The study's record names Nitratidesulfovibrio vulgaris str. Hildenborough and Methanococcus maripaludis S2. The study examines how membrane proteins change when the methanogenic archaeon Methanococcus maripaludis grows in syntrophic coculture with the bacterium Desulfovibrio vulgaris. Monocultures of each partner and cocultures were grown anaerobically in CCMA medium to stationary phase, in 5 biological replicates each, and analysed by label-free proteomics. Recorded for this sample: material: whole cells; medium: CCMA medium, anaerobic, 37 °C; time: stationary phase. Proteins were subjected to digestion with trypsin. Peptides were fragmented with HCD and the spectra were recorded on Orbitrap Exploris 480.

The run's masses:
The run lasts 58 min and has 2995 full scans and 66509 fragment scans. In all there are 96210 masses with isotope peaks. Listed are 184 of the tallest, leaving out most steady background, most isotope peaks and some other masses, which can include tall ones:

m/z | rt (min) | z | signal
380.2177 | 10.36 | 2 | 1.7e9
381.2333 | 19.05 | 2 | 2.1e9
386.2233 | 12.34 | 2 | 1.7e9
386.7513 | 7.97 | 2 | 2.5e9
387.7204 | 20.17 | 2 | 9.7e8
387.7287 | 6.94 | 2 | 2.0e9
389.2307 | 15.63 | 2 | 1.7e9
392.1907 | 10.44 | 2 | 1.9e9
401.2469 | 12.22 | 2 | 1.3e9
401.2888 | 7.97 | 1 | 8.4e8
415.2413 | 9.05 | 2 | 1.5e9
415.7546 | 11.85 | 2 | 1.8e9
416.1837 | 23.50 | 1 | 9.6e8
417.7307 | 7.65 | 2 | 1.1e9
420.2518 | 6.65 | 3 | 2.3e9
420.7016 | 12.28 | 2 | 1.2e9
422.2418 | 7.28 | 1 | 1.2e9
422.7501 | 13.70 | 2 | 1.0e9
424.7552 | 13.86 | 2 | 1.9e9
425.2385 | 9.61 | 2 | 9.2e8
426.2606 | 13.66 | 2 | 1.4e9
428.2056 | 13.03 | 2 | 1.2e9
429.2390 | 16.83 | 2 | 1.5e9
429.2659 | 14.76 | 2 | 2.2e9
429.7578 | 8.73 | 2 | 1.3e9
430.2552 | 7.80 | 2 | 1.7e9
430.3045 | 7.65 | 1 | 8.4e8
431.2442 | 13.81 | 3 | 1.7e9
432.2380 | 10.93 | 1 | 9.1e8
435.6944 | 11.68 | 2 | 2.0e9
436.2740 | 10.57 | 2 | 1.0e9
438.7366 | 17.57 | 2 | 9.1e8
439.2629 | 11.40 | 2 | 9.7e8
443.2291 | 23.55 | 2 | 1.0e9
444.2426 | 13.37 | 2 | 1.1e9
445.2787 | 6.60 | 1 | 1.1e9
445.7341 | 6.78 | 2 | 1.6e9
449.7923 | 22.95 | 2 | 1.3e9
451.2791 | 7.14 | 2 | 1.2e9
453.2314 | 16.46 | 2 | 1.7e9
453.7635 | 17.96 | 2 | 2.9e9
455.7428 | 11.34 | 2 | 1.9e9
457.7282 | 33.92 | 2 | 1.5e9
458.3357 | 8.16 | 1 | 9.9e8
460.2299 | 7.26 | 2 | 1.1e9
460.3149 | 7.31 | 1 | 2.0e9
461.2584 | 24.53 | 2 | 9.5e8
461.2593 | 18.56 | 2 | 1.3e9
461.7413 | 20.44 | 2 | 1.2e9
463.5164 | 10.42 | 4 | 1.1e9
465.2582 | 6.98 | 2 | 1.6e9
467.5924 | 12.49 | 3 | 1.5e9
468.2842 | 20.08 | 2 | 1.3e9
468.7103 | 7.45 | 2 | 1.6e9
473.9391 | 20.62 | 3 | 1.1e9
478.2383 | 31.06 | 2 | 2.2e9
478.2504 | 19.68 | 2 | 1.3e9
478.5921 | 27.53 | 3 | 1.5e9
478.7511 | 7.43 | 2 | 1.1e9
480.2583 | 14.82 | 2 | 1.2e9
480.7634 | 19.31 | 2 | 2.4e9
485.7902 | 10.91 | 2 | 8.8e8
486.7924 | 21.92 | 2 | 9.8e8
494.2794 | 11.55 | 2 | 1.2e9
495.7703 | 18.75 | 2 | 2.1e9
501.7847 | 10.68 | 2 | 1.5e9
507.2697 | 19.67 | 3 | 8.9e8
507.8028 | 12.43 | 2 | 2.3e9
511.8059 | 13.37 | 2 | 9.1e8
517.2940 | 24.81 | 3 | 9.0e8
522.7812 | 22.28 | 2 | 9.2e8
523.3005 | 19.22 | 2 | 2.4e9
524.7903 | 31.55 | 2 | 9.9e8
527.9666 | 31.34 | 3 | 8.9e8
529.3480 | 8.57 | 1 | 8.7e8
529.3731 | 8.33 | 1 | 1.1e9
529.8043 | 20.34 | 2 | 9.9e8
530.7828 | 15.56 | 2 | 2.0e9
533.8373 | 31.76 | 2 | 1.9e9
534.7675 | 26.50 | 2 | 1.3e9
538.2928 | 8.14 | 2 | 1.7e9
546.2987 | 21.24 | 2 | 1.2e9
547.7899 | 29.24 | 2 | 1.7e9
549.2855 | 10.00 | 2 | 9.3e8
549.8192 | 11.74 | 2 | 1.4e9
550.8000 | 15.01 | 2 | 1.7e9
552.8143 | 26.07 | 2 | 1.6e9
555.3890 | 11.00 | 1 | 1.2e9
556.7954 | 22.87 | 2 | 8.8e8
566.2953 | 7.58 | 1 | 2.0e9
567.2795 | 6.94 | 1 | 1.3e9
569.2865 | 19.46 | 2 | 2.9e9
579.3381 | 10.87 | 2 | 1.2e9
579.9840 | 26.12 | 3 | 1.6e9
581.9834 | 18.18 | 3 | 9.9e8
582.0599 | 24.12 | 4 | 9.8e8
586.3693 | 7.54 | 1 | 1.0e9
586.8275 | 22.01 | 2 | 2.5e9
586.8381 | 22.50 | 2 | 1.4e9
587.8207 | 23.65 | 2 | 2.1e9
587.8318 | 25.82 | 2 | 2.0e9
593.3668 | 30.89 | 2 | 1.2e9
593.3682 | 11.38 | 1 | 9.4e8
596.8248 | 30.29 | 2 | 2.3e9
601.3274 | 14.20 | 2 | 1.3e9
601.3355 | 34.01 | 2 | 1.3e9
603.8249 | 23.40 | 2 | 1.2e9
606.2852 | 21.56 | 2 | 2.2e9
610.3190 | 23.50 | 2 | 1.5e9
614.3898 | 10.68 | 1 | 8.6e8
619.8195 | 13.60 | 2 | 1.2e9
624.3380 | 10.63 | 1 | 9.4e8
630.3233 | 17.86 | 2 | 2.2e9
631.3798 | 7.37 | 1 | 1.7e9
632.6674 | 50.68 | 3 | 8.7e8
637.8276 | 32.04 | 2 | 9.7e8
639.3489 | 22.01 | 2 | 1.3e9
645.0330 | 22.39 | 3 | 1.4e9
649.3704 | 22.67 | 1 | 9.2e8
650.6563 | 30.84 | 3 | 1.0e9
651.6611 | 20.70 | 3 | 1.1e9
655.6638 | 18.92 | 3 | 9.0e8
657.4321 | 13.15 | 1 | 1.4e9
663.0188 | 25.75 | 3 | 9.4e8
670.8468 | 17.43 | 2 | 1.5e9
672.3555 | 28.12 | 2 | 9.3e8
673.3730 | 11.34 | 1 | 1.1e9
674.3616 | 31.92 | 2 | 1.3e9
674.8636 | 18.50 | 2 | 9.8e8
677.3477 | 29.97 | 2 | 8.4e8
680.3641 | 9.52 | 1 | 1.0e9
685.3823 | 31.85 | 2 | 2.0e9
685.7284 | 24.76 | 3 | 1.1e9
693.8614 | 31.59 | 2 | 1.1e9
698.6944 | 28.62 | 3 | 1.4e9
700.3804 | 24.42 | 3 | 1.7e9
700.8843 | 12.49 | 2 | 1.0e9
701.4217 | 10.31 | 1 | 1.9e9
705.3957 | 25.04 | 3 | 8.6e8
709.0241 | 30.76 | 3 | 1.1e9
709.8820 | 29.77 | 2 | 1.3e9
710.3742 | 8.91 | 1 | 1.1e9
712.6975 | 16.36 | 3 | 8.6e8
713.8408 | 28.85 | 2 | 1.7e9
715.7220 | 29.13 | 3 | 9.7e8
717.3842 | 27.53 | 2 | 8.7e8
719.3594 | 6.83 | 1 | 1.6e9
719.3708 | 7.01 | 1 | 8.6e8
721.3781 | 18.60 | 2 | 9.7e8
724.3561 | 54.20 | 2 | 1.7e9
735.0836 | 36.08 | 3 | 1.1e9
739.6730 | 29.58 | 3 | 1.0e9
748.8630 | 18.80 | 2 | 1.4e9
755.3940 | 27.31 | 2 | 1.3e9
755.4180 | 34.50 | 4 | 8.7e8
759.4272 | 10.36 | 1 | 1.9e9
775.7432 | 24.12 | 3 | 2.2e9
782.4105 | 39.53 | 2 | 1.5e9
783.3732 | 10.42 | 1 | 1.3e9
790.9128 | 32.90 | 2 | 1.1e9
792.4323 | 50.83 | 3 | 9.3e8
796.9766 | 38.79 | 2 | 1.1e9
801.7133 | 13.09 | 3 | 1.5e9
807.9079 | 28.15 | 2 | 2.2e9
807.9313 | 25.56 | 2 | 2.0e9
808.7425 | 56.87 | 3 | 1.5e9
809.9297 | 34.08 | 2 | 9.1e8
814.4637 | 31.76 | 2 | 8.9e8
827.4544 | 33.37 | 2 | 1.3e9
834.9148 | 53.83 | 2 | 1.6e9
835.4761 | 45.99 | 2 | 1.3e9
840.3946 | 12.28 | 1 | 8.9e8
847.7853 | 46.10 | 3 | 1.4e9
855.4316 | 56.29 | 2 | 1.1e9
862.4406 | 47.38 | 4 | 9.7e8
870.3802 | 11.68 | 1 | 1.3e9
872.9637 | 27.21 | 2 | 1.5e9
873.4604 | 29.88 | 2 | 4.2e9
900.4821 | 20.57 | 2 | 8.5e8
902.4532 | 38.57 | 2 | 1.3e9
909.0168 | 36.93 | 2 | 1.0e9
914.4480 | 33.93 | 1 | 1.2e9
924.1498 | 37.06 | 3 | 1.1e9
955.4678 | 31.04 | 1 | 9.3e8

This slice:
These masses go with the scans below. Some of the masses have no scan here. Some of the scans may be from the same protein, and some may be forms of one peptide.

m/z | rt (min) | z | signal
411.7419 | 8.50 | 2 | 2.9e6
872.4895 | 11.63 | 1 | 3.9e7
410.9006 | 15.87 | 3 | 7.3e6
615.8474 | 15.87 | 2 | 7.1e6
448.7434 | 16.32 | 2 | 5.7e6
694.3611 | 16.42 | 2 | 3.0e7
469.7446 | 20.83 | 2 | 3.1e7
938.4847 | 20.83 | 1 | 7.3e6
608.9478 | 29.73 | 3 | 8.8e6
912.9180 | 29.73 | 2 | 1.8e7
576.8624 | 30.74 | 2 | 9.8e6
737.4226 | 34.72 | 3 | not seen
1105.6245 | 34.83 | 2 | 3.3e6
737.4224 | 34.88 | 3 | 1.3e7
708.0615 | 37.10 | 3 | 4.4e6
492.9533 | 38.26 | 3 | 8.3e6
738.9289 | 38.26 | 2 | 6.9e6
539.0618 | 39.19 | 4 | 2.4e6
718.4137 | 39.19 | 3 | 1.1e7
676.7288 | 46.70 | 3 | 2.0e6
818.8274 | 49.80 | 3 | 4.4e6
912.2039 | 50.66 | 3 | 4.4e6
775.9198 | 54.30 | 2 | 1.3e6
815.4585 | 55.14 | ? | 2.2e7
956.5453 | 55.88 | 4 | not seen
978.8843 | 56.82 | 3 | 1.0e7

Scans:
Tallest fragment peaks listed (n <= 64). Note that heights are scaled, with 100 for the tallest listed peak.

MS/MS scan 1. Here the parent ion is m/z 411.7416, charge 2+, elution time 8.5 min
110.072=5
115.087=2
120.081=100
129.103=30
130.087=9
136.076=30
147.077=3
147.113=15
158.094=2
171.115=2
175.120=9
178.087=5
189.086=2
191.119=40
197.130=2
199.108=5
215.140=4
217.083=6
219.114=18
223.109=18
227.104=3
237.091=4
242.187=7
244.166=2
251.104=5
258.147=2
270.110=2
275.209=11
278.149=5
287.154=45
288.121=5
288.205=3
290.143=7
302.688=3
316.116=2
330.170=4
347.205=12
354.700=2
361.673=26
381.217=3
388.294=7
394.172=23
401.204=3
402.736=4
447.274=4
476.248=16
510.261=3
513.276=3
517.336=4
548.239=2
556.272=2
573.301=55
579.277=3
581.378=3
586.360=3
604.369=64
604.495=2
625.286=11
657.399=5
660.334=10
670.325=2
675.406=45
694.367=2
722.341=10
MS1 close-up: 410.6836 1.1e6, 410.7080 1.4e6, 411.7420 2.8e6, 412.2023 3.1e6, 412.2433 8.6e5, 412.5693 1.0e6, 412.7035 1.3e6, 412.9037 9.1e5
Fragment matches: y1 +K at 147.113, y2 +K at 275.209, y3 +I at 388.294, y4 +E at 517.336, y5 +S at 604.369, y5 2+ at 302.688, y6 +A at 675.406, b2 +FA at 219.114, y1-H2O at 129.103, y1-NH3 at 130.087, y5-H2O at 586.360, y6-H2O at 657.399, a2 at 191.119, a3 at 278.149, precursor-H2O 2+ at 402.736, internal SE-CO at 189.086, internal SE at 217.083, internal IK at 242.187, internal ASE-H2O at 270.110, internal ASE at 288.121, internal SEI at 330.170, internal ASEI at 401.204, imm(F) at 120.081
Putative peptide: FASEIKK (confidence 0.99)
Protein: 5,10-methenyltetrahydromethanopterin hydrogenase (hmd, Q6M0Z1, Methanococcus maripaludis)
Looks chimeric with: YSPETAR, charge 2, m/z 412.20; its peaks: y1 at 175.120, b2 at 251.104, y3 at 347.205, y4 at 476.248, y5 at 573.301, y6 at 660.334

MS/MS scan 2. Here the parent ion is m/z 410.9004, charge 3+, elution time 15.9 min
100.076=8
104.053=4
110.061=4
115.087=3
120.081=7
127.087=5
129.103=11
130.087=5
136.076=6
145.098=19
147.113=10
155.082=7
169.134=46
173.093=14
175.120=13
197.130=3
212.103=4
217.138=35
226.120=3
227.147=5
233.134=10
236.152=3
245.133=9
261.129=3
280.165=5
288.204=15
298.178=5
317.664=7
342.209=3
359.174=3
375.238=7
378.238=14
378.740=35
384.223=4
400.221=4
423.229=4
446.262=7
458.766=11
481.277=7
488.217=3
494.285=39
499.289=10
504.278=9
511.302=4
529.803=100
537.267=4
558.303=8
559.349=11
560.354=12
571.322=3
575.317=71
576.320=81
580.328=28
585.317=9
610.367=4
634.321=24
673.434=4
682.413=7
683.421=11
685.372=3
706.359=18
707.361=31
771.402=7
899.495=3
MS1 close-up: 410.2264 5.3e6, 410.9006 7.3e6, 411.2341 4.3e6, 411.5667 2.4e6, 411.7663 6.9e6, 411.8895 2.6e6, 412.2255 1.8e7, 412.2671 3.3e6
Fragment matches: y1 +R at 175.120, y2 +L at 288.204, y7 2+ at 458.766, y8 2+ +A at 494.285, y9 2+ +A at 529.803, y10 2+ +T at 580.328, b2 +AT at 173.093, y3-NH3 at 400.221, y5-NH3 at 685.372, y7-NH3 at 899.495, y10-H2O 2+ at 571.322, b2-H2O at 155.082, b3-H2O at 226.120, a2 at 145.098
Putative peptide: ATAATIREELR (confidence 0.99)
Protein: Bifunctional protein FolD (folD, Q72F91, Nitratidesulfovibrio vulgaris)

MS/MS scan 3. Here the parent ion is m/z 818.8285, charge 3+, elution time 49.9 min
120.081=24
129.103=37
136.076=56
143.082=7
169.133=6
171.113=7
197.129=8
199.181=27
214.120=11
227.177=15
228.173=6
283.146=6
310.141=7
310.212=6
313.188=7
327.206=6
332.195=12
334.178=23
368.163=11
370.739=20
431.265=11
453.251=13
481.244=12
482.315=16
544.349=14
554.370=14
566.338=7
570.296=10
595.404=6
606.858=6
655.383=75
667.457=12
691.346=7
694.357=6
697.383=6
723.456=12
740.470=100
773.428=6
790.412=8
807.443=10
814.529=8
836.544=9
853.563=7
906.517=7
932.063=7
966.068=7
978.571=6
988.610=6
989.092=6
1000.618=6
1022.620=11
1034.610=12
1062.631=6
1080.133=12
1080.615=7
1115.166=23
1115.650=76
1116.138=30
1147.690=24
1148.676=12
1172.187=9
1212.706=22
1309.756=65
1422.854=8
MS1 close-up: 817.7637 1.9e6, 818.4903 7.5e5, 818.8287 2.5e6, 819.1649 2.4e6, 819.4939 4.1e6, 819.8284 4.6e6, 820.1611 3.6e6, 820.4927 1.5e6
Fragment matches: y4 at 482.315, y5 +L at 595.404, y6 +Q at 723.456, y7 +L at 836.544, b2 +LI at 227.177, b18-NH3 2+ at 978.571, a2 at 199.181
Putative peptide: LIADLNVRPDIDGILLQLPLPR (confidence 0.60)
Protein: Bifunctional protein FolD (folD, Q72F91, Nitratidesulfovibrio vulgaris), if the peptide is right
Looks chimeric with: IGYFLNVVKLPPDFIPVLVGQK, charge 3, m/z 819.49; its peaks: b2 at 171.113, y3 at 332.195, b3 at 334.178, y4 at 431.265, y5 at 544.349, y7 at 740.470, y8 at 853.563, b8 at 906.517, b9 at 1034.610, y10 at 1115.650, y11 at 1212.706, y13 at 1422.854

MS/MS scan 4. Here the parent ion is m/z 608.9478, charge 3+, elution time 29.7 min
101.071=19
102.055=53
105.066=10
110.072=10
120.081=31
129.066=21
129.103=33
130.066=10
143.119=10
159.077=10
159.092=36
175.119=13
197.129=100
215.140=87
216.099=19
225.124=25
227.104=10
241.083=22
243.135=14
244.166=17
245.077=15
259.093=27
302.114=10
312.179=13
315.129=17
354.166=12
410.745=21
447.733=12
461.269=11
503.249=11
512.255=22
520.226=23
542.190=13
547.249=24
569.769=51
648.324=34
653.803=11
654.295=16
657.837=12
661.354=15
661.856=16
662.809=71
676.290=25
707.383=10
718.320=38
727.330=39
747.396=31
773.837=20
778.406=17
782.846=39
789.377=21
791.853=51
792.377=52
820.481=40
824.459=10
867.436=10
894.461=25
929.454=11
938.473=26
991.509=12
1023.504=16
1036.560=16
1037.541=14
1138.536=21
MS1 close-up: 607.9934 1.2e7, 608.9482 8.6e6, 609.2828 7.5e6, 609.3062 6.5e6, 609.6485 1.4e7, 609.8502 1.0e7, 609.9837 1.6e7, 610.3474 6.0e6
Fragment matches: y4 at 520.226, y5 +K at 648.324, y6 +V at 747.396, y7 +F at 894.461, y7 2+ at 447.733, y8 +E at 1023.504, y8 2+ at 512.255, y9 +D at 1138.536, y9 2+ at 569.769, y10 2+ +W at 662.809, y11 2+ +E at 727.330, y12 2+ +E at 791.853, b2 +EI at 243.135, y2-H2O at 259.093, y8-H2O 2+ at 503.249, y10-H2O 2+ at 653.803, y10-NH3 2+ at 654.295, y11-H2O 2+ at 718.320, y12-H2O 2+ at 782.846, b2-H2O at 225.124, b3-H2O at 354.166, a1 at 102.055, a2 at 215.140, internal DE at 245.077, internal WD at 302.114, imm(F) at 120.081, imm(W) at 159.092
Putative peptide: EIEEWDEFVKKDEE (confidence 0.99)
Protein: Transporter (MMP0419, Q6M052, Methanococcus maripaludis)
Looks chimeric with: ANPREDLAAVLEGGEER, charge 3, m/z 609.31; its peaks: y1 at 175.119, y5 at 547.249, y6 at 676.290, y7 at 789.377, b8 at 867.436, b9 at 938.473, b10 at 1037.541

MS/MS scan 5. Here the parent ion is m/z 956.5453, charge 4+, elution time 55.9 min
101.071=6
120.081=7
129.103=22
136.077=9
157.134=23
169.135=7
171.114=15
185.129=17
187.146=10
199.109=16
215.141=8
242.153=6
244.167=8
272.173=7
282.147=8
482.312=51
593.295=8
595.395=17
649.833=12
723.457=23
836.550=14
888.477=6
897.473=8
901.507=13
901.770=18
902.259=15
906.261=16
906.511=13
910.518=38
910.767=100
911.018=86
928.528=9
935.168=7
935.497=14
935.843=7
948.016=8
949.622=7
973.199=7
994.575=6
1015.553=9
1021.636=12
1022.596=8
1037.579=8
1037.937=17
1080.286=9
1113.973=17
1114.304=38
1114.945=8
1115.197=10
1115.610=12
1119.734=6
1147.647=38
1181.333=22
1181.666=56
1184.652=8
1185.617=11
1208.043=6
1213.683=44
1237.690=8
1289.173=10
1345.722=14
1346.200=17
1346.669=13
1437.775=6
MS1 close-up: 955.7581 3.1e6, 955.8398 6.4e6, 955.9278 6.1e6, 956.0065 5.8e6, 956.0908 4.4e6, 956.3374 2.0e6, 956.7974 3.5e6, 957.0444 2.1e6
Fragment matches: y2 +PR at 272.173, y4 +PL at 482.312, y5 +L at 595.395, y6 +Q at 723.457, y7 +L at 836.550, y8 +L at 949.622, y10 +GI at 1119.734, y26 3+ at 994.575, y28 3+ +QE at 1080.286, y29 3+ +T at 1113.973, y30 3+ +T at 1147.647, y31 3+ +T at 1181.333, y32 3+ +P at 1213.683, y32 4+ at 910.518, b2 +LA at 185.129, b17 2+ at 948.016, b26 2+ at 1437.775, b32 3+ at 1184.652, a2 at 157.134, imm(Q) at 101.071, y32 4+ iso1 at 910.767, y32 4+ iso2 at 911.018, y29 3+ iso1 at 1114.304, y31 3+ iso1 at 1181.666
Putative peptide: LAPTTTQEELERLIADLNVRPDIDGILLQLPLPR (confidence 0.90)
Protein: Bifunctional protein FolD (folD, Q72F91, Nitratidesulfovibrio vulgaris)

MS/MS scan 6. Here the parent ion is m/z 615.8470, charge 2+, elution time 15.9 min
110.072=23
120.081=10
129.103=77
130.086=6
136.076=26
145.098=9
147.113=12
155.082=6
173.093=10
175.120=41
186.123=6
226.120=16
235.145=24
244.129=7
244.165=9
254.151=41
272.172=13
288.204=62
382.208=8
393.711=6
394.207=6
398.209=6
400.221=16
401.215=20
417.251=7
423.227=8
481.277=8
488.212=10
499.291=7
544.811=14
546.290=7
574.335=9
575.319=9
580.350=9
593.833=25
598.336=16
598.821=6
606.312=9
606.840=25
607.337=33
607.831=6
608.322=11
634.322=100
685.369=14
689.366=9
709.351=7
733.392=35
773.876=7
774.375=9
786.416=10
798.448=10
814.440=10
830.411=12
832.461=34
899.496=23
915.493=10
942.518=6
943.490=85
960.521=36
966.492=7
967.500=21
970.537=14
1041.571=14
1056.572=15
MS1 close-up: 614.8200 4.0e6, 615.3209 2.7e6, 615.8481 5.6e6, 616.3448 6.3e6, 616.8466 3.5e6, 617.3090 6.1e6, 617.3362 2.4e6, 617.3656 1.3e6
The same neutral mass as scan 2, in a different charge state and at about the same time. Recurring here: scan 2's b2, y1 and y2.
Fragment matches: y1 +R at 175.120, y2 +L at 288.204, y3 +E at 417.251, y4 +E at 546.290, b2 +AT at 173.093, b3 +A at 244.129, b8 at 814.440, b9 +E at 943.490, b10 +L at 1056.572, y3-NH3 at 400.221, y5-NH3 at 685.369, y6-NH3 at 798.448, y7-NH3 at 899.496, y8-NH3 at 970.537, y9-NH3 at 1041.571, b2-H2O at 155.082, b3-H2O at 226.120, b5-H2O at 398.209, a2 at 145.098, a9 at 915.493, precursor-H2O 2+ at 606.840, precursor-NH3 2+ at 607.337
Putative peptide: ATAATIREELR (confidence 0.99)
Protein: Bifunctional protein FolD (folD, Q72F91, Nitratidesulfovibrio vulgaris)

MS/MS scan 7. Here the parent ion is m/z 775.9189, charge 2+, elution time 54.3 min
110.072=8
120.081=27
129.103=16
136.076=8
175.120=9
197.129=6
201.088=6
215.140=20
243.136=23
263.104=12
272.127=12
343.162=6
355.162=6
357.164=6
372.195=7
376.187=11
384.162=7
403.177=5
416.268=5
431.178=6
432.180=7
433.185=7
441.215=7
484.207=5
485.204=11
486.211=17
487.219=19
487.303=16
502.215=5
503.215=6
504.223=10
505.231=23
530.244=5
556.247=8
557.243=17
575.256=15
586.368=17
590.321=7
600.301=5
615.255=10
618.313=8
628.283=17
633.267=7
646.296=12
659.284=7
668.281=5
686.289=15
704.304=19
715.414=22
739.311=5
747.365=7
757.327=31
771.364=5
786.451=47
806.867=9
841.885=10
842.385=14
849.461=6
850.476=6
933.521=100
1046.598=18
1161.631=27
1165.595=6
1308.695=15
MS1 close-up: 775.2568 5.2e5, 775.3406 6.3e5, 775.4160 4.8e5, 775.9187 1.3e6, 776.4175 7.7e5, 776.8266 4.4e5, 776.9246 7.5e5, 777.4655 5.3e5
Fragment matches: y1 +R at 175.120, y3 +QL at 416.268, y4 +A at 487.303, y5 +V at 586.368, y6 +E at 715.414, y7 +A at 786.451, y8 +F at 933.521, y9 +I at 1046.598, y10 +D at 1161.631, y11 +F at 1308.695, b2 +EL at 243.136, b4 +FD at 505.231, b5 +I at 618.313, b3-H2O at 372.195, b4-H2O at 487.219, b5-H2O at 600.301, b6-H2O at 747.365, a2 at 215.140, a5 at 590.321, internal AE at 201.088, internal FD at 263.104, internal LFD at 376.187, imm(F) at 120.081
Putative peptide: ELFDIFAEVAQLR (confidence 0.99)
Protein: NAD(P)-binding domain-containing protein (DVU_0082, Q72FY1, Nitratidesulfovibrio vulgaris)

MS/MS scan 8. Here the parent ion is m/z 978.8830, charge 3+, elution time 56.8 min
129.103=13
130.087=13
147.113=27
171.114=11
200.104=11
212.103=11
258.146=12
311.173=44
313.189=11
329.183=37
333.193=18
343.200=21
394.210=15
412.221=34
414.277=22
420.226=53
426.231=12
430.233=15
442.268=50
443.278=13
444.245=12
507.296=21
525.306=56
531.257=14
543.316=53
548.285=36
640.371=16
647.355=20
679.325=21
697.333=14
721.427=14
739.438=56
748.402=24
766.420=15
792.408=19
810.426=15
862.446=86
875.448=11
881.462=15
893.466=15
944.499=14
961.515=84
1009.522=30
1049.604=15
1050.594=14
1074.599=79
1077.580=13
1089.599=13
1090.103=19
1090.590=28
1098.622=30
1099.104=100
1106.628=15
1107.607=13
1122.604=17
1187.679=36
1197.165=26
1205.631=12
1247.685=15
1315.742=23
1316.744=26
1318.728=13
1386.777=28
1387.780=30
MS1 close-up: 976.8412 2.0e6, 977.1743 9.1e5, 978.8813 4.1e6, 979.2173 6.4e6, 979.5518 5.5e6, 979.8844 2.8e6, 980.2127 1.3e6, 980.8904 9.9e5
Fragment matches: y1 +K at 147.113, y2 +W at 333.193, y3 +S at 420.226, y4 +Q at 548.285, y5 +V at 647.355, y6 +T at 748.402, y7 +N at 862.446, y8 +V at 961.515, y9 +L at 1074.599, y10 +L at 1187.679, y11 +Q at 1315.742, y12 +A at 1386.777, b2 +VA at 171.114, b3 +S at 258.146, b4 +A at 329.183, b5 +I at 442.268, b6 +T at 543.316, b7 +P at 640.371, b8 +V at 739.438, b12 at 1049.604, b13 +G at 1106.628, y1-H2O at 129.103, y1-NH3 at 130.087, y4-NH3 at 531.257, y21-H2O 2+ at 1089.599, b4-H2O at 311.173, b6-H2O at 525.306, b8-H2O at 721.427, internal AQ at 200.104, internal PGG at 212.103, internal IAQ at 313.189, internal ASAI at 343.200, internal PVPGGV at 507.296, y21-H2O 2+ iso1 at 1090.103, y11 iso1 at 1316.744, y12 iso1 at 1387.780
Putative peptide: VASAITPVPGGVGPMTIAQLLVNTVQSWK (confidence 0.99)
Protein: Bifunctional protein FolD (folD, Q72F91, Nitratidesulfovibrio vulgaris)

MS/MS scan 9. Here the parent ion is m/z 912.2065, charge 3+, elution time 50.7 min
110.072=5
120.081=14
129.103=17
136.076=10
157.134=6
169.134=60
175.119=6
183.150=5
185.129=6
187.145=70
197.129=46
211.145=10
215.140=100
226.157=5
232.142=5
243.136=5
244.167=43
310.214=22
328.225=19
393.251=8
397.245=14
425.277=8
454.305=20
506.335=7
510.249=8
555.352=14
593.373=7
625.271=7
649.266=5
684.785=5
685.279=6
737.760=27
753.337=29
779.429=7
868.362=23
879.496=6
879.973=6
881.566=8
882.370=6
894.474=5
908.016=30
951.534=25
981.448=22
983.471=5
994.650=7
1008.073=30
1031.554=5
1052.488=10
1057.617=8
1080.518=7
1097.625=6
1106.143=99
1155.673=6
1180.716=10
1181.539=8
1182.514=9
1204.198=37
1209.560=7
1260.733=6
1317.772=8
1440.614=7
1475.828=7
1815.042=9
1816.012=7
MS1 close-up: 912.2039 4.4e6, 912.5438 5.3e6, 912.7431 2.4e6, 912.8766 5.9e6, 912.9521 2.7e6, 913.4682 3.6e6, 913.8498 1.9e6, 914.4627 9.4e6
Fragment matches: y2 +PK at 244.167, y4 +PI at 454.305, y5 +T at 555.352, y10 at 1180.716, y11 +H at 1317.772, y16 2+ at 908.016, y17 2+ +S at 951.534, y18 2+ +L at 1008.073, y19 2+ +V at 1057.617, y20 2+ +P at 1106.143, y21 2+ +V at 1155.673, y22 2+ +P at 1204.198, y23 2+ +I at 1260.733, b2 +TI at 215.140, b3 +I at 328.225, b4 +P at 425.277, y1-H2O at 129.103, y2-H2O at 226.157, y20-NH3 2+ at 1097.625, b2-H2O at 197.129, b3-H2O at 310.214, b5-H2O at 506.335, a2 at 187.145, internal IP-CO at 183.150, internal IP at 211.145, internal EL at 243.136, internal PVPV at 393.251, internal PVLS at 397.245, internal PVPVLS at 593.373, imm(H) at 110.072
Putative peptide: TIIPVPVLSPELSAHWINLVTPIPK (confidence 0.99)
Protein: NAD(P)-binding domain-containing protein (DVU_0082, Q72FY1, Nitratidesulfovibrio vulgaris)
Looks chimeric with: GFGFVEMNDGDAGAAIEALDGADFMGR, charge 3, m/z 911.74; its peaks: y1 at 175.119, y2 at 232.142, y4 at 510.249, y7 at 753.337, y8 at 868.362, y9 at 981.448, y10 at 1052.488, y11 at 1181.539

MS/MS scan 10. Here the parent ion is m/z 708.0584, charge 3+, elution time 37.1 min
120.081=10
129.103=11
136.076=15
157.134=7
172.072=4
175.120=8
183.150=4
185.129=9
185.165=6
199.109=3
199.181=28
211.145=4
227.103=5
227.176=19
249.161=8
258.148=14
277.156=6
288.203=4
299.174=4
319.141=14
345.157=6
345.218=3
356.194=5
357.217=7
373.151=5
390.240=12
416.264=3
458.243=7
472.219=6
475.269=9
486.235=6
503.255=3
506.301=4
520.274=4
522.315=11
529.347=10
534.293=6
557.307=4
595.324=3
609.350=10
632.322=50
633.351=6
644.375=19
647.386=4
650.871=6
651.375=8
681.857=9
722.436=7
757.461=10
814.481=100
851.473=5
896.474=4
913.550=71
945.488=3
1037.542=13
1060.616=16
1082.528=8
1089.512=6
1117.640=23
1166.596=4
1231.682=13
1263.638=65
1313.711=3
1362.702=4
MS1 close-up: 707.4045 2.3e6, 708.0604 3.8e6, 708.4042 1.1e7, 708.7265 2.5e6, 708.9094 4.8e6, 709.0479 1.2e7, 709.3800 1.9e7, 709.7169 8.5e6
Fragment matches: y1 +R at 175.120, y2 +L at 288.203, y4 +PH at 522.315, y5 +S at 609.350, y6 +L at 722.436, y7 +E at 851.473, y9 +GE at 1037.542, y10 +E at 1166.596, y11 +P at 1263.638, y11 2+ at 632.322, y12 +V at 1362.702, y12 2+ at 681.857, b2 +II at 227.176, b3 +Y at 390.240, b6 +LSG at 647.386, a2 at 199.181, internal LSG at 258.148, internal SGLV at 357.217, imm(Y) at 136.076
Putative peptide: IIYLSGLVPEGEELSPHLR (confidence 0.99)
Protein: NAD(P)-binding domain-containing protein (DVU_0082, Q72FY1, Nitratidesulfovibrio vulgaris)
Looks chimeric with: LANGFVGIDLQLR, charge 2, m/z 708.41; its peaks: b2 at 185.129, b3 at 299.174, b4 at 356.194, y3 at 416.264, y4 at 529.347, y5 at 644.375, y6 at 757.461, y7 at 814.481, y8 at 913.550, y9 at 1060.616, y10 at 1117.640, y11 at 1231.682

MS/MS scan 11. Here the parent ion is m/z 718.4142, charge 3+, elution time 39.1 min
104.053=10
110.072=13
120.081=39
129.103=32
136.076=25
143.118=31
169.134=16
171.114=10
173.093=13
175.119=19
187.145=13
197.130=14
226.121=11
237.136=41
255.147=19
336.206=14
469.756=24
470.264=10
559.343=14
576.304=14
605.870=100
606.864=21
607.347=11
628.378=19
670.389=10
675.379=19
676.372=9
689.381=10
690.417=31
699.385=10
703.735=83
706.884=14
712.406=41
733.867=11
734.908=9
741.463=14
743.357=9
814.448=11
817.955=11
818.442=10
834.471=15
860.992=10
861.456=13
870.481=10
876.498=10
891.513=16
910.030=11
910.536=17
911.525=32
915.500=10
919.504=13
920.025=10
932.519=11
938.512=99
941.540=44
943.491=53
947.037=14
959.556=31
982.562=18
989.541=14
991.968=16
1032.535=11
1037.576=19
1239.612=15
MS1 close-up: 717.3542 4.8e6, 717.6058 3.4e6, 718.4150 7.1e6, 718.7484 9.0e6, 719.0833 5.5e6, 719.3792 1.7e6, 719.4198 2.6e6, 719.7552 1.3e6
Relative to scan 6, the neutral mass is about 922.54 Da heavier. Recurring here: scan 6's b2, b8, b9 and y1.
Fragment matches: y1 +R at 175.119, y6 at 628.378, y7 +I at 741.463, y9 +AE at 941.540, y11 2+ +LR at 605.870, y12 2+ +E at 670.389, y13 2+ +E at 734.908, y16 2+ +TIR at 920.025, b2 +AT at 173.093, b8 at 814.448, b9 +E at 943.491, b13 2+ at 706.884, b16 2+ +IAA at 834.471, y2-NH3 at 255.147, y15-NH3 2+ at 860.992, y16-NH3 2+ at 911.525, y17-NH3 2+ at 947.037, y18-NH3 2+ at 982.562, b3-H2O at 226.121, b18-H2O 2+ at 932.519, precursor-H2O 3+ at 712.406
Putative peptide: ATAATIREELRAEIAALTPR (confidence 0.99)
Protein: Bifunctional protein FolD (folD, Q72F91, Nitratidesulfovibrio vulgaris)

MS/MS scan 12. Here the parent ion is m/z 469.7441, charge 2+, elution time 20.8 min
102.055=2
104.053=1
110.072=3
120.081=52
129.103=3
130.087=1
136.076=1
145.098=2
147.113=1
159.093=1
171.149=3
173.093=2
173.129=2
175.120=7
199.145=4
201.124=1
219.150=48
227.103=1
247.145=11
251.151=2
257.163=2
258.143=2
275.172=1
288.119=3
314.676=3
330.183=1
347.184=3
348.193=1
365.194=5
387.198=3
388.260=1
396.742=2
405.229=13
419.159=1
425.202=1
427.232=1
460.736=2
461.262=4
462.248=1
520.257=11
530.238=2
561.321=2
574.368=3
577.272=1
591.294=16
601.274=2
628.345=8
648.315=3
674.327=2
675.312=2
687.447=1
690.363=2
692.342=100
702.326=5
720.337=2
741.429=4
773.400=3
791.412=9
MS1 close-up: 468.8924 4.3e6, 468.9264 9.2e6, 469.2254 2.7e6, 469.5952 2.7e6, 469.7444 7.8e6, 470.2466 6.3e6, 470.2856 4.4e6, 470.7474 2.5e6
Fragment matches: y1 +R at 175.120, y3 +MV at 405.229, y4 +D at 520.257, y5 +A at 591.294, y6 +T at 692.342, y7 +V at 791.412, b2 +FV at 247.145, b3 +T at 348.193, y2-NH3 at 257.163, y6-H2O at 674.327, y6-NH3 at 675.312, y7-H2O at 773.400, b3-H2O at 330.183, a2 at 219.150, precursor-H2O 2+ at 460.736, internal TA-CO at 145.098, internal TA at 173.093, internal VT-CO at 173.129, internal VT at 201.124, internal TAD at 288.119, internal TADM at 419.159, imm(M) at 104.053, imm(F) at 120.081
Putative peptide: FVTADMVR (confidence 0.99)
Protein: Bifunctional protein FolD (folD, Q72F91, Nitratidesulfovibrio vulgaris)
Looks chimeric with: HLNPEEISVIQK, charge 3, m/z 469.59; its peaks: y1 at 147.113, b2 at 251.151, y2 at 275.172, b3 at 365.194, y3 at 388.260, b4 at 462.248, y6 at 687.447, b6 at 720.337

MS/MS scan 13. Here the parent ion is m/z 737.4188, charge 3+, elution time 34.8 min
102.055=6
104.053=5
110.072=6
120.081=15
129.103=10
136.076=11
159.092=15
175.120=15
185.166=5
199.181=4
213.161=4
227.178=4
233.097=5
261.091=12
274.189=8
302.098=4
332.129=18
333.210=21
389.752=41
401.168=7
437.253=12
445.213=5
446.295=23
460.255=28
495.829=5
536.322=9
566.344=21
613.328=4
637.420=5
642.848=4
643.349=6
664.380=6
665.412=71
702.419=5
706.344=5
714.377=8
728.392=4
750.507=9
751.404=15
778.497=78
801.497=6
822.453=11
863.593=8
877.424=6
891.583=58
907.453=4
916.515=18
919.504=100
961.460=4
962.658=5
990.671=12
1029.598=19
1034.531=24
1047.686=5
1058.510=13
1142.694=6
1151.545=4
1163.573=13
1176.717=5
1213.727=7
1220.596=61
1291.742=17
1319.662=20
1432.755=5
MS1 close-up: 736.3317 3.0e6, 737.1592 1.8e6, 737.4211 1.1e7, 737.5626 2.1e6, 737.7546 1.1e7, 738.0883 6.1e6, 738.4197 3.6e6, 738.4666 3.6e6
Fragment matches: y1 +R at 175.120, y2 +V at 274.189, y3 +Y at 437.253, y4 +V at 536.322, y5 +Q at 664.380, y7 +AS at 822.453, y8 +P at 919.504, y8 2+ at 460.255, y9 +D at 1034.531, y10 +E at 1163.573, y11 +G at 1220.596, y12 +V at 1319.662, y13 +L at 1432.755, b6 at 566.344, b7 +V at 665.412, b7 2+ at 333.210, b8 +I at 778.497, b8 2+ at 389.752, b9 +L at 891.583, b9 2+ at 446.295, b10 2+ +V at 495.829, b12 +GE at 1176.717, b13 +D at 1291.742, a7 at 637.420, a8 at 750.507, internal VI-CO at 185.166, internal IL-CO at 199.181, internal VI at 213.161, internal IL at 227.178, internal GED at 302.098, internal VGED at 401.168, imm(E) at 102.055, imm(Y) at 136.076
Putative peptide: RAPGLAVILVGEDPASQVYVR (confidence 0.99)
Protein: Bifunctional protein FolD (folD, Q72F91, Nitratidesulfovibrio vulgaris)

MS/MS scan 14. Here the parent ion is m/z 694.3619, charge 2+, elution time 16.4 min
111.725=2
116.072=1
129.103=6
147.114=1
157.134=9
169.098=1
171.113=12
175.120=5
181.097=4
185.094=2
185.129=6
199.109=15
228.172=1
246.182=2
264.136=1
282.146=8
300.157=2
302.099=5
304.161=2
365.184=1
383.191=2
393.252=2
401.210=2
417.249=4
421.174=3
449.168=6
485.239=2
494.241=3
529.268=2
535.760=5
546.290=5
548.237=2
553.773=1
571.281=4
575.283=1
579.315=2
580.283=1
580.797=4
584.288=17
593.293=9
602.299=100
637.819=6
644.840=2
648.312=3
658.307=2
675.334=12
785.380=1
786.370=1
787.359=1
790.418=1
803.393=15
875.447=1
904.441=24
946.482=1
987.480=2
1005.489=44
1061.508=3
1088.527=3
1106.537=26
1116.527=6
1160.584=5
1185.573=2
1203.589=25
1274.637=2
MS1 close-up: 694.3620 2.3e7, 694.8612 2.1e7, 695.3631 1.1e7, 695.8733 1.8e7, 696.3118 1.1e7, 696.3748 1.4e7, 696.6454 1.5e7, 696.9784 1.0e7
Fragment matches: y1 +R at 175.120, y2 +E at 304.161, y3 +L at 417.249, y4 +E at 546.290, y5 +E at 675.334, y6 +Q at 803.393, y7 +T at 904.441, y8 +T at 1005.489, y9 +T at 1106.537, y9 2+ at 553.773, y10 +P at 1203.589, y10 2+ at 602.299, y11 +A at 1274.637, y11 2+ at 637.819, b2 +LA at 185.129, y4-NH3 at 529.268, y5-NH3 at 658.307, y6-H2O at 785.380, y6-NH3 at 786.370, y8-H2O at 987.480, y8-H2O 2+ at 494.241, y9-H2O at 1088.527, y10-H2O at 1185.573, y10-H2O 2+ at 593.293, a2 at 157.134, internal AP at 169.098, internal PT-CO at 171.113, internal PT-H2O at 181.097, internal PT at 199.109, internal PTT-H2O at 282.146, internal PTT at 300.157
Putative peptide: LAPTTTQEELER (confidence 0.99)
Protein: Bifunctional protein FolD (folD, Q72F91, Nitratidesulfovibrio vulgaris)

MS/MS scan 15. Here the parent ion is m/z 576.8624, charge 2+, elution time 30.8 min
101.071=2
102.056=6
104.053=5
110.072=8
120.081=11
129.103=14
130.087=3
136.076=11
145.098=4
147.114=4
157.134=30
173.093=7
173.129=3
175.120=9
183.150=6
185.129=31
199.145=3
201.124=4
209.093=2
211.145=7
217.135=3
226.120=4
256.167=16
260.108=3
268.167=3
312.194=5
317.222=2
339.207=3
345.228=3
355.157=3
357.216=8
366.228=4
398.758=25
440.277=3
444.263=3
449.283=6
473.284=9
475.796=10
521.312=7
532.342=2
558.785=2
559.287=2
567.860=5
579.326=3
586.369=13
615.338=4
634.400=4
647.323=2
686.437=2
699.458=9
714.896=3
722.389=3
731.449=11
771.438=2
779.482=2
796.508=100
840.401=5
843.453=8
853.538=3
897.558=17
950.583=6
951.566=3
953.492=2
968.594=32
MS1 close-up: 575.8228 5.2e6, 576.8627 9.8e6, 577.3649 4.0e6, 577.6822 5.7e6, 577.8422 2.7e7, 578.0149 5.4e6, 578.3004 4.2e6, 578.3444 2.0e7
Fragment matches: y1 +R at 175.120, y3 +GL at 345.228, y4 +Q at 473.284, y5 +I at 586.369, y6 +L at 699.458, y7 +P at 796.508, y7 2+ at 398.758, y8 +T at 897.558, y8 2+ at 449.283, y9 +A at 968.594, b2 +AL at 185.129, b3 +A at 256.167, b4 +T at 357.216, y7-NH3 at 779.482, y8-H2O 2+ at 440.277, y9-H2O at 950.583, y9-NH3 at 951.566, y9-H2O 2+ at 475.796, y10-H2O 2+ at 532.342, b4-H2O at 339.207, a2 at 157.134, precursor-H2O 2+ at 567.860, internal AT-CO at 145.098, internal AT at 173.093, internal PL-CO at 183.150, internal PL at 211.145, internal TPL at 312.194, imm(Q) at 101.071
Putative peptide: ALATPLIQGLR (confidence 0.99)
Protein: NAD(P)-binding domain-containing protein (DVU_0082, Q72FY1, Nitratidesulfovibrio vulgaris)

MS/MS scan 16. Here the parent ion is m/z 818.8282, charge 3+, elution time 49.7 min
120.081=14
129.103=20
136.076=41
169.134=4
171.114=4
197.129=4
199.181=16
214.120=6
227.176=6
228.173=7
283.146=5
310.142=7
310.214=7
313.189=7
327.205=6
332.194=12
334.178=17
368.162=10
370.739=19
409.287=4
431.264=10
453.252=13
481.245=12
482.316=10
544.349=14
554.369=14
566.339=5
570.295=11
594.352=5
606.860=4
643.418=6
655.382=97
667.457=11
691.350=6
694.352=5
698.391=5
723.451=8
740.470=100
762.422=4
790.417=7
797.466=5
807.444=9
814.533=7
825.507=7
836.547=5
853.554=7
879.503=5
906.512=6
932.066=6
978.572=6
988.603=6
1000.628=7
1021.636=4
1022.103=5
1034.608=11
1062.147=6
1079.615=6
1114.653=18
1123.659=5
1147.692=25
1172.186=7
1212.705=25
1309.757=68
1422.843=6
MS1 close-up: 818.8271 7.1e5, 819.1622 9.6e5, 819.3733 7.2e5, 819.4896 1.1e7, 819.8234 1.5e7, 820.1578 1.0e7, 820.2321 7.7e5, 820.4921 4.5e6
Against scan 5, the neutral mass is about 1368.69 Da lighter. Shared peaks include scan 5's y4, y6 and y7.
Fragment matches: y4 at 482.316, y6 +QL at 723.451, y7 +L at 836.547, y18 2+ at 1021.636, y20 2+ +AD at 1114.653, b2 +LI at 227.176, b18-NH3 2+ at 978.572, a2 at 199.181
Putative peptide: LIADLNVRPDIDGILLQLPLPR (confidence 0.60)
Protein: Bifunctional protein FolD (folD, Q72F91, Nitratidesulfovibrio vulgaris), if the peptide is right
Looks chimeric with: IGYFLNVVKLPPDFIPVLVGQK, charge 3, m/z 819.49; its peaks: b2 at 171.114, y3 at 332.194, b3 at 334.178, y4 at 431.264, y5 at 544.349, y6 at 643.418, y7 at 740.470, b7 at 807.444, y8 at 853.554, b8 at 906.512, y9 at 1000.628, b9 at 1034.608, b10 at 1147.692, y11 at 1212.705, y12 at 1309.757, y13 at 1422.843

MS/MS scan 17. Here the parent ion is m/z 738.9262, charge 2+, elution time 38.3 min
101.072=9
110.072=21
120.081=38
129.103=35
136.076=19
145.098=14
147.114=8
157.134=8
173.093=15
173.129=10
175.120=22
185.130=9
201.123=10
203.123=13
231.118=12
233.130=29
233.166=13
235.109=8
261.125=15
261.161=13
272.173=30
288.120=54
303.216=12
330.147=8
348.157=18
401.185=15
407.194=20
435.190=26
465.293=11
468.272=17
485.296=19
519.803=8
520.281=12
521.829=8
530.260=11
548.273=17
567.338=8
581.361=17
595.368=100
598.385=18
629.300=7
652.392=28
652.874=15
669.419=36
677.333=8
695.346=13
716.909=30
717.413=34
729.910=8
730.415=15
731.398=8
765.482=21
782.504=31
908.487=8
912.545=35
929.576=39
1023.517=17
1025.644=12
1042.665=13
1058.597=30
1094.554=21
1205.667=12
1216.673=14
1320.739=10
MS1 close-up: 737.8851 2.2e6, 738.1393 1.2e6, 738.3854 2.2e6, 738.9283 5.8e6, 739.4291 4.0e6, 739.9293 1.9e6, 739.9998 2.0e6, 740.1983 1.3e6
Fragment matches: y1 +R at 175.120, y2 +P at 272.173, y4 +GR at 485.296, y5 +I at 598.385, y6 +A at 669.419, y7 +L at 782.504, y8 +F at 929.576, y8 2+ at 465.293, y9 +L at 1042.665, y9 2+ at 521.829, y10 2+ +F at 595.368, y11 2+ +D at 652.874, b2 +TA at 173.093, b3 +D at 288.120, b4 +F at 435.190, b5 +L at 548.273, b6 +F at 695.346, b11 at 1205.667, y4-NH3 at 468.272, y5-NH3 at 581.361, y6-NH3 at 652.392, y7-NH3 at 765.482, y8-NH3 at 912.545, y9-NH3 at 1025.644, b5-H2O at 530.260, b6-H2O at 677.333, a2 at 145.098, a4 at 407.194, a5 at 520.281, precursor-H2O 2+ at 729.910, precursor-NH3 2+ at 730.415, internal LA-CO at 157.134, internal LA at 185.130, internal FL-CO at 233.166, internal FL at 261.161, imm(F) at 120.081
Putative peptide: TADFLFLAIGRPR (confidence 0.99)
Protein: Bifunctional protein FolD (folD, Q72F91, Nitratidesulfovibrio vulgaris)

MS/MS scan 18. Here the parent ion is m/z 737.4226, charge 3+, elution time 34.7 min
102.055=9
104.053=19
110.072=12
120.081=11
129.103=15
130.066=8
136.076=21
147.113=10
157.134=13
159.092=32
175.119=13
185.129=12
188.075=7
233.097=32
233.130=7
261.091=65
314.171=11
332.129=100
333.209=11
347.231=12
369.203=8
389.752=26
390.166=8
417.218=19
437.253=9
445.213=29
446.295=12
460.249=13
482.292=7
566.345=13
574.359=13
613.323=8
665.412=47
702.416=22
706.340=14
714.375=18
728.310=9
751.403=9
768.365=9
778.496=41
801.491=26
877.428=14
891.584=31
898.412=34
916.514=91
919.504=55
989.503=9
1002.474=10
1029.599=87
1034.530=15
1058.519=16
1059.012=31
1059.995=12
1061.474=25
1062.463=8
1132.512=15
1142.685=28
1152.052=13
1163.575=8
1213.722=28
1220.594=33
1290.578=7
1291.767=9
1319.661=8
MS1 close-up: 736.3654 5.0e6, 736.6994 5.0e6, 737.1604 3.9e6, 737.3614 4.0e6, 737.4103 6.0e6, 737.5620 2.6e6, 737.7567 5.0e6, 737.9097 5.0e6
Same precursor as scan 13 and at about the same time. Recurring here: scan 13's b9 2+, y1, y3, y8, y9, y10, y11 and y12.
Fragment matches: y1 +R at 175.119, y3 +YV at 437.253, y8 at 919.504, y9 +D at 1034.530, y10 +E at 1163.575, y11 +G at 1220.594, y12 +V at 1319.661, b6 at 566.345, b7 +V at 665.412, b7 2+ at 333.209, b8 +I at 778.496, b8 2+ at 389.752, b9 +L at 891.584, b9 2+ at 446.295, imm(E) at 102.055, imm(Y) at 136.076
Putative peptide: RAPGLAVILVGEDPASQVYVR (confidence 0.99)
Protein: Bifunctional protein FolD (folD, Q72F91, Nitratidesulfovibrio vulgaris)

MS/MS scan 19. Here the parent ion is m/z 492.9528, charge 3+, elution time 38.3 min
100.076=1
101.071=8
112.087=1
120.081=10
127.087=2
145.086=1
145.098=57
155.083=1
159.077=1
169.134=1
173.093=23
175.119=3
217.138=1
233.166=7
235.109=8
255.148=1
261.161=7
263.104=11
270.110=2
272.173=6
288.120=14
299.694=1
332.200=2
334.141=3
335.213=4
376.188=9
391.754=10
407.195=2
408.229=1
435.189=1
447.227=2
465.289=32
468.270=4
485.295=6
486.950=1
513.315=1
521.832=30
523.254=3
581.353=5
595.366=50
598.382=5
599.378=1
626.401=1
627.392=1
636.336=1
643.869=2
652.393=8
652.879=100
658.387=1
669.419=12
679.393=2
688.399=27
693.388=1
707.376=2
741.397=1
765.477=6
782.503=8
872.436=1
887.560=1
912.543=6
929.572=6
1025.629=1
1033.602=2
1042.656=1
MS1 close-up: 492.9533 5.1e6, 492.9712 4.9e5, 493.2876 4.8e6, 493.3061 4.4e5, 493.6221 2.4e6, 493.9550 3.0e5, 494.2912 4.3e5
The same neutral mass as scan 17, in a different charge state and at about the same time. Shared peaks include that scan's y6, y7, y8, y8 2+, y9, y9 2+, y10 2+ and y11 2+.
Fragment matches: y1 +R at 175.119, y2 +P at 272.173, y4 +GR at 485.295, y5 +I at 598.382, y5 2+ at 299.694, y6 +A at 669.419, y6 2+ at 335.213, y7 +L at 782.503, y7 2+ at 391.754, y8 +F at 929.572, y8 2+ at 465.289, y9 +L at 1042.656, y9 2+ at 521.832, y10 2+ +F at 595.366, y11 2+ +D at 652.879, y12 2+ +A at 688.399, b2 +TA at 173.093, b3 +D at 288.120, b4 +F at 435.189, y2-NH3 at 255.148, y4-NH3 at 468.270, y5-NH3 at 581.353, y6-NH3 at 652.393, y7-NH3 at 765.477, y8-NH3 at 912.543, y9-NH3 at 1025.629, y9-NH3 2+ at 513.315, y11-H2O 2+ at 643.869, y12-H2O 2+ at 679.393, b2-H2O at 155.083, b3-H2O at 270.110, a2 at 145.098, a4 at 407.195, precursor-H2O 3+ at 486.950, internal FL-CO at 233.166, internal DF-CO at 235.109, internal FL at 261.161, internal DF at 263.104, internal FLA at 332.200, internal ADF at 334.141, internal DFL at 376.188, internal FLF at 408.229, internal ADFL at 447.227, internal DFLF at 523.254, imm(R-NH3) at 112.087, imm(F) at 120.081
Putative peptide: TADFLFLAIGRPR (confidence 0.99)
Protein: Bifunctional protein FolD (folD, Q72F91, Nitratidesulfovibrio vulgaris)

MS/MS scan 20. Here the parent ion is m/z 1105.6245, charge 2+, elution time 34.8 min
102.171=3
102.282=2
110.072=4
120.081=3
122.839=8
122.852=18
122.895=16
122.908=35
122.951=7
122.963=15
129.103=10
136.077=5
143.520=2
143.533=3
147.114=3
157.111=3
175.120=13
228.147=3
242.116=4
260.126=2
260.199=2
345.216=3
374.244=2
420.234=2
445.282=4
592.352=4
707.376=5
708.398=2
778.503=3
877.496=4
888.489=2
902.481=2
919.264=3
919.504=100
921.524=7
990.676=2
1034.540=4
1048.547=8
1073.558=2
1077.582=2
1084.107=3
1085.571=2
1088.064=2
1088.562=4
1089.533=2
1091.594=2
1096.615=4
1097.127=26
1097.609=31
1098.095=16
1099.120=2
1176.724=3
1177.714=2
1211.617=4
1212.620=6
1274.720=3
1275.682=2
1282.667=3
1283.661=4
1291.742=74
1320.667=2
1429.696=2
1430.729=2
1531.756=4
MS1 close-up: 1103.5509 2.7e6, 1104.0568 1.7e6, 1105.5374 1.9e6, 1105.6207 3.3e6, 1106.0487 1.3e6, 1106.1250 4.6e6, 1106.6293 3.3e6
Same neutral mass as scan 13, in a different charge state and at about the same time. Shared peaks include that scan's b8, b12, b13, y1, y8 and y9.
Fragment matches: y1 +R at 175.120, y8 at 919.504, y9 +D at 1034.540, b2 +RA at 228.147, b8 at 778.503, b12 at 1176.724, b13 +D at 1291.742, y1-H2O at 157.111, y8-NH3 at 902.481, b13-NH3 at 1274.720, precursor-H2O 2+ at 1096.615, precursor-NH3 2+ at 1097.127, imm(Y) at 136.077
Putative peptide: RAPGLAVILVGEDPASQVYVR (confidence 0.90)
Protein: Bifunctional protein FolD (folD, Q72F91, Nitratidesulfovibrio vulgaris)

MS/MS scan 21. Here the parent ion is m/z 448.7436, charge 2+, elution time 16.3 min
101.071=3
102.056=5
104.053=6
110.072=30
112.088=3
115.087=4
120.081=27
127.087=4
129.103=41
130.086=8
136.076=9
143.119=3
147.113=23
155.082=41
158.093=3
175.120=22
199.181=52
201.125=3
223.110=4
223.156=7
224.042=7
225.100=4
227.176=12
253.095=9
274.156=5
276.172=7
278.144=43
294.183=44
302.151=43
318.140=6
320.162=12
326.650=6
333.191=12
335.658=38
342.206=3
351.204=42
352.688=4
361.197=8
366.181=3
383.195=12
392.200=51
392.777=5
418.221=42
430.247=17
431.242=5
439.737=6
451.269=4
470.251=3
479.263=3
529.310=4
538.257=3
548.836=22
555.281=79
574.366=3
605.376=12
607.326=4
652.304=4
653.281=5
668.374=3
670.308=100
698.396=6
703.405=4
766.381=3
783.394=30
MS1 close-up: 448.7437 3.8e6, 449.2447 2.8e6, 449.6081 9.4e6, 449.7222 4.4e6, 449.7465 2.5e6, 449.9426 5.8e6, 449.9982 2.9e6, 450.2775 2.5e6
Fragment matches: y1 +R at 175.120, y2 +W at 361.197, y3 +G at 418.221, y4 +H at 555.281, y4 2+ at 278.144, y5 +D at 670.308, y5 2+ at 335.658, y6 +L at 783.394, y6 2+ at 392.200, b2 +LL at 227.176, b3 +D at 342.206, b4 +H at 479.263, y1-NH3 at 158.093, y4-NH3 at 538.257, y5-H2O at 652.304, y5-NH3 at 653.281, y5-H2O 2+ at 326.650, y6-H2O 2+ at 383.195, a2 at 199.181, a4 at 451.269, precursor-H2O 2+ at 439.737, internal DH-CO at 225.100, internal DH at 253.095, internal LDH at 366.181, imm(H) at 110.072, imm(R-NH3) at 112.088
Putative peptide: LLDHGWR (confidence 0.99)
Protein: NAD(P)-binding domain-containing protein (DVU_0082, Q72FY1, Nitratidesulfovibrio vulgaris)

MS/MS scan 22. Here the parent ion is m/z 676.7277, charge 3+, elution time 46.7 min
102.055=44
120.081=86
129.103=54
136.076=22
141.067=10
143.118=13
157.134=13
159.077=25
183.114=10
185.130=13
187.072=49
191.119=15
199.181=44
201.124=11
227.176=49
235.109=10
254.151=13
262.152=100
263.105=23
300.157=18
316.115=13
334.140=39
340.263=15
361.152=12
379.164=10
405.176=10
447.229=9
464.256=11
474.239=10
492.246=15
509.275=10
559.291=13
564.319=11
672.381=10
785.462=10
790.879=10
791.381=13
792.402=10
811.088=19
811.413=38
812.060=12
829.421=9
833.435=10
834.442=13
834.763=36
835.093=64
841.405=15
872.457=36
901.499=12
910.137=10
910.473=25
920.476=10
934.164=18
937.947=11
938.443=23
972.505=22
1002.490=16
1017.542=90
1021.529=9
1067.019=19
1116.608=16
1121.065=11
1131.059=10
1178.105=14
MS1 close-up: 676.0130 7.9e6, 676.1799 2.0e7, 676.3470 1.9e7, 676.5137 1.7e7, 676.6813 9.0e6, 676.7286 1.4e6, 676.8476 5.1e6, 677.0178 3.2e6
Fragment matches: y4 at 564.319, y8 at 920.476, y9 +P at 1017.542, y9 2+ at 509.275, y10 +V at 1116.608, y16 2+ at 901.499, b2 +LL at 227.176, b3 +L at 340.263, a2 at 199.181, internal VPG at 254.151, internal DAL at 300.157, imm(E) at 102.055, imm(F) at 120.081
Putative peptide: LLLLAEMKVPGDALLEFR (confidence 0.90)
Protein: NAD(P)-binding domain-containing protein (DVU_0082, Q72FY1, Nitratidesulfovibrio vulgaris)

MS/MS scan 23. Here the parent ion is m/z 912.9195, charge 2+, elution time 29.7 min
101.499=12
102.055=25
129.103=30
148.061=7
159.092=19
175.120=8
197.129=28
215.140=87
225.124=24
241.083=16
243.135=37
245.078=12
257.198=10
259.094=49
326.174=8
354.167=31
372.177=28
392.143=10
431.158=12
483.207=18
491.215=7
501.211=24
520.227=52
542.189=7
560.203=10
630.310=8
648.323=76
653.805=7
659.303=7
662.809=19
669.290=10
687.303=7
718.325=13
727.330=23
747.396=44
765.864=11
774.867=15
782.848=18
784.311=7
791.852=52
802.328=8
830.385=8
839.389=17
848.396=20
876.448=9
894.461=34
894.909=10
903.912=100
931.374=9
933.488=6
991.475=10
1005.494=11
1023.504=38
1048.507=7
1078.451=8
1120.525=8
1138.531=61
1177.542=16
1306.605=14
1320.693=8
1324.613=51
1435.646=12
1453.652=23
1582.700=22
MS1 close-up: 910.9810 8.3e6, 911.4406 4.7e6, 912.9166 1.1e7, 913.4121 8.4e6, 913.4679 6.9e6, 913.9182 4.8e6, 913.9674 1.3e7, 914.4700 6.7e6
Same neutral mass as scan 4, at another charge and at about the same time. Shared peaks include that scan's y5, y6, y7, y8, y9, y10 2+, y11 2+ and y12 2+.
Fragment matches: y1 +E at 148.061, y4 +KDE at 520.227, y5 +K at 648.323, y6 +V at 747.396, y7 +F at 894.461, y8 +E at 1023.504, y9 +D at 1138.531, y10 +W at 1324.613, y10 2+ at 662.809, y11 +E at 1453.652, y11 2+ at 727.330, y12 +E at 1582.700, y12 2+ at 791.852, y13 2+ +I at 848.396, b2 +EI at 243.135, b3 +E at 372.177, b5 +EW at 687.303, b6 +D at 802.328, b7 +E at 931.374, b12 2+ at 774.867, b13 2+ +E at 839.389, y2-H2O at 259.094, y5-H2O at 630.310, y7-H2O at 876.448, y8-H2O at 1005.494, y9-H2O at 1120.525, y10-H2O at 1306.605, y10-H2O 2+ at 653.805, y11-H2O at 1435.646, y11-H2O 2+ at 718.325, y12-H2O 2+ at 782.848, b2-H2O at 225.124, b3-H2O at 354.167, b4-H2O at 483.207, b5-H2O at 669.290, b6-H2O at 784.311, b12-H2O 2+ at 765.864, b13-H2O 2+ at 830.385, a1 at 102.055, a2 at 215.140, a5 at 659.303, precursor-H2O 2+ at 903.912, internal DE at 245.078, internal KK at 257.198, internal EWD at 431.158, internal DEFV at 491.215, internal EEWD at 560.203, imm(W) at 159.092
Putative peptide: EIEEWDEFVKKDEE (confidence 0.99)
Protein: Transporter (MMP0419, Q6M052, Methanococcus maripaludis)

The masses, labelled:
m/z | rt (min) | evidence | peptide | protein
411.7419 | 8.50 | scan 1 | FASEIKK | hmd
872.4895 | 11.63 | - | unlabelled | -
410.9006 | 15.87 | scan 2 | ATAATIREELR | folD
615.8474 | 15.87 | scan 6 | ATAATIREELR | folD
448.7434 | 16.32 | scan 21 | LLDHGWR | NAD(P)-binding domain-containing protein (Q72FY1)
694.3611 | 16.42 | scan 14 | LAPTTTQEELER | folD
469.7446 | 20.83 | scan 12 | FVTADMVR | folD
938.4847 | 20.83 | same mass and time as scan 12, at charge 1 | FVTADMVR | folD
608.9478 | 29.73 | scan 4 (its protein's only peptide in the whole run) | EIEEWDEFVKKDEE | Transporter (Q6M052) (rests on one peptide)
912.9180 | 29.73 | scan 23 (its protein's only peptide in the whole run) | EIEEWDEFVKKDEE | Transporter (Q6M052) (rests on one peptide)
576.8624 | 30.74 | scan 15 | ALATPLIQGLR | NAD(P)-binding domain-containing protein (Q72FY1)
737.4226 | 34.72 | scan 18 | RAPGLAVILVGEDPASQVYVR | folD
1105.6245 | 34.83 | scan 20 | RAPGLAVILVGEDPASQVYVR | folD
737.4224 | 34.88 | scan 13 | RAPGLAVILVGEDPASQVYVR | folD
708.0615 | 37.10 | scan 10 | IIYLSGLVPEGEELSPHLR | NAD(P)-binding domain-containing protein (Q72FY1)
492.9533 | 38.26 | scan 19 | TADFLFLAIGRPR | folD
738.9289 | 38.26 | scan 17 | TADFLFLAIGRPR | folD
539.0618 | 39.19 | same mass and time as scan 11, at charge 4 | ATAATIREELRAEIAALTPR | folD
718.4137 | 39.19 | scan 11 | ATAATIREELRAEIAALTPR | folD
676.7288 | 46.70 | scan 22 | LLLLAEMKVPGDALLEFR | NAD(P)-binding domain-containing protein (Q72FY1)
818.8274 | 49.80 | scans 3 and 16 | LIADLNVRPDIDGILLQLPLPR (uncertain) | folD, if the peptide is right
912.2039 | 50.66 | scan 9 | TIIPVPVLSPELSAHWINLVTPIPK | NAD(P)-binding domain-containing protein (Q72FY1)
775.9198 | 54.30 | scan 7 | ELFDIFAEVAQLR | NAD(P)-binding domain-containing protein (Q72FY1)
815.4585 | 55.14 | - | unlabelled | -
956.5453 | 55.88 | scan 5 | LAPTTTQEELERLIADLNVRPDIDGILLQLPLPR | folD
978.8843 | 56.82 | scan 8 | VASAITPVPGGVGPMTIAQLLVNTVQSWK | folD

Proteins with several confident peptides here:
- Scans 2, 5, 6, 8, 11, 12, 13, 14, 17, 18, 19 and 20: 8 peptides of Bifunctional protein FolD (folD, Q72F91, Nitratidesulfovibrio vulgaris). These scans cover residues 8-27, 30-50, 68-101, 204-224 and 253-281 of its 286 residues. Scans 3 and 16 may belong here too.
- Scans 7, 9, 10, 15, 21 and 22: 6 peptides of NAD(P)-binding domain-containing protein (DVU_0082, Q72FY1, Nitratidesulfovibrio vulgaris). These scans cover residues 28-34, 119-137, 230-242, 245-280 and 426-443 of its 530 residues.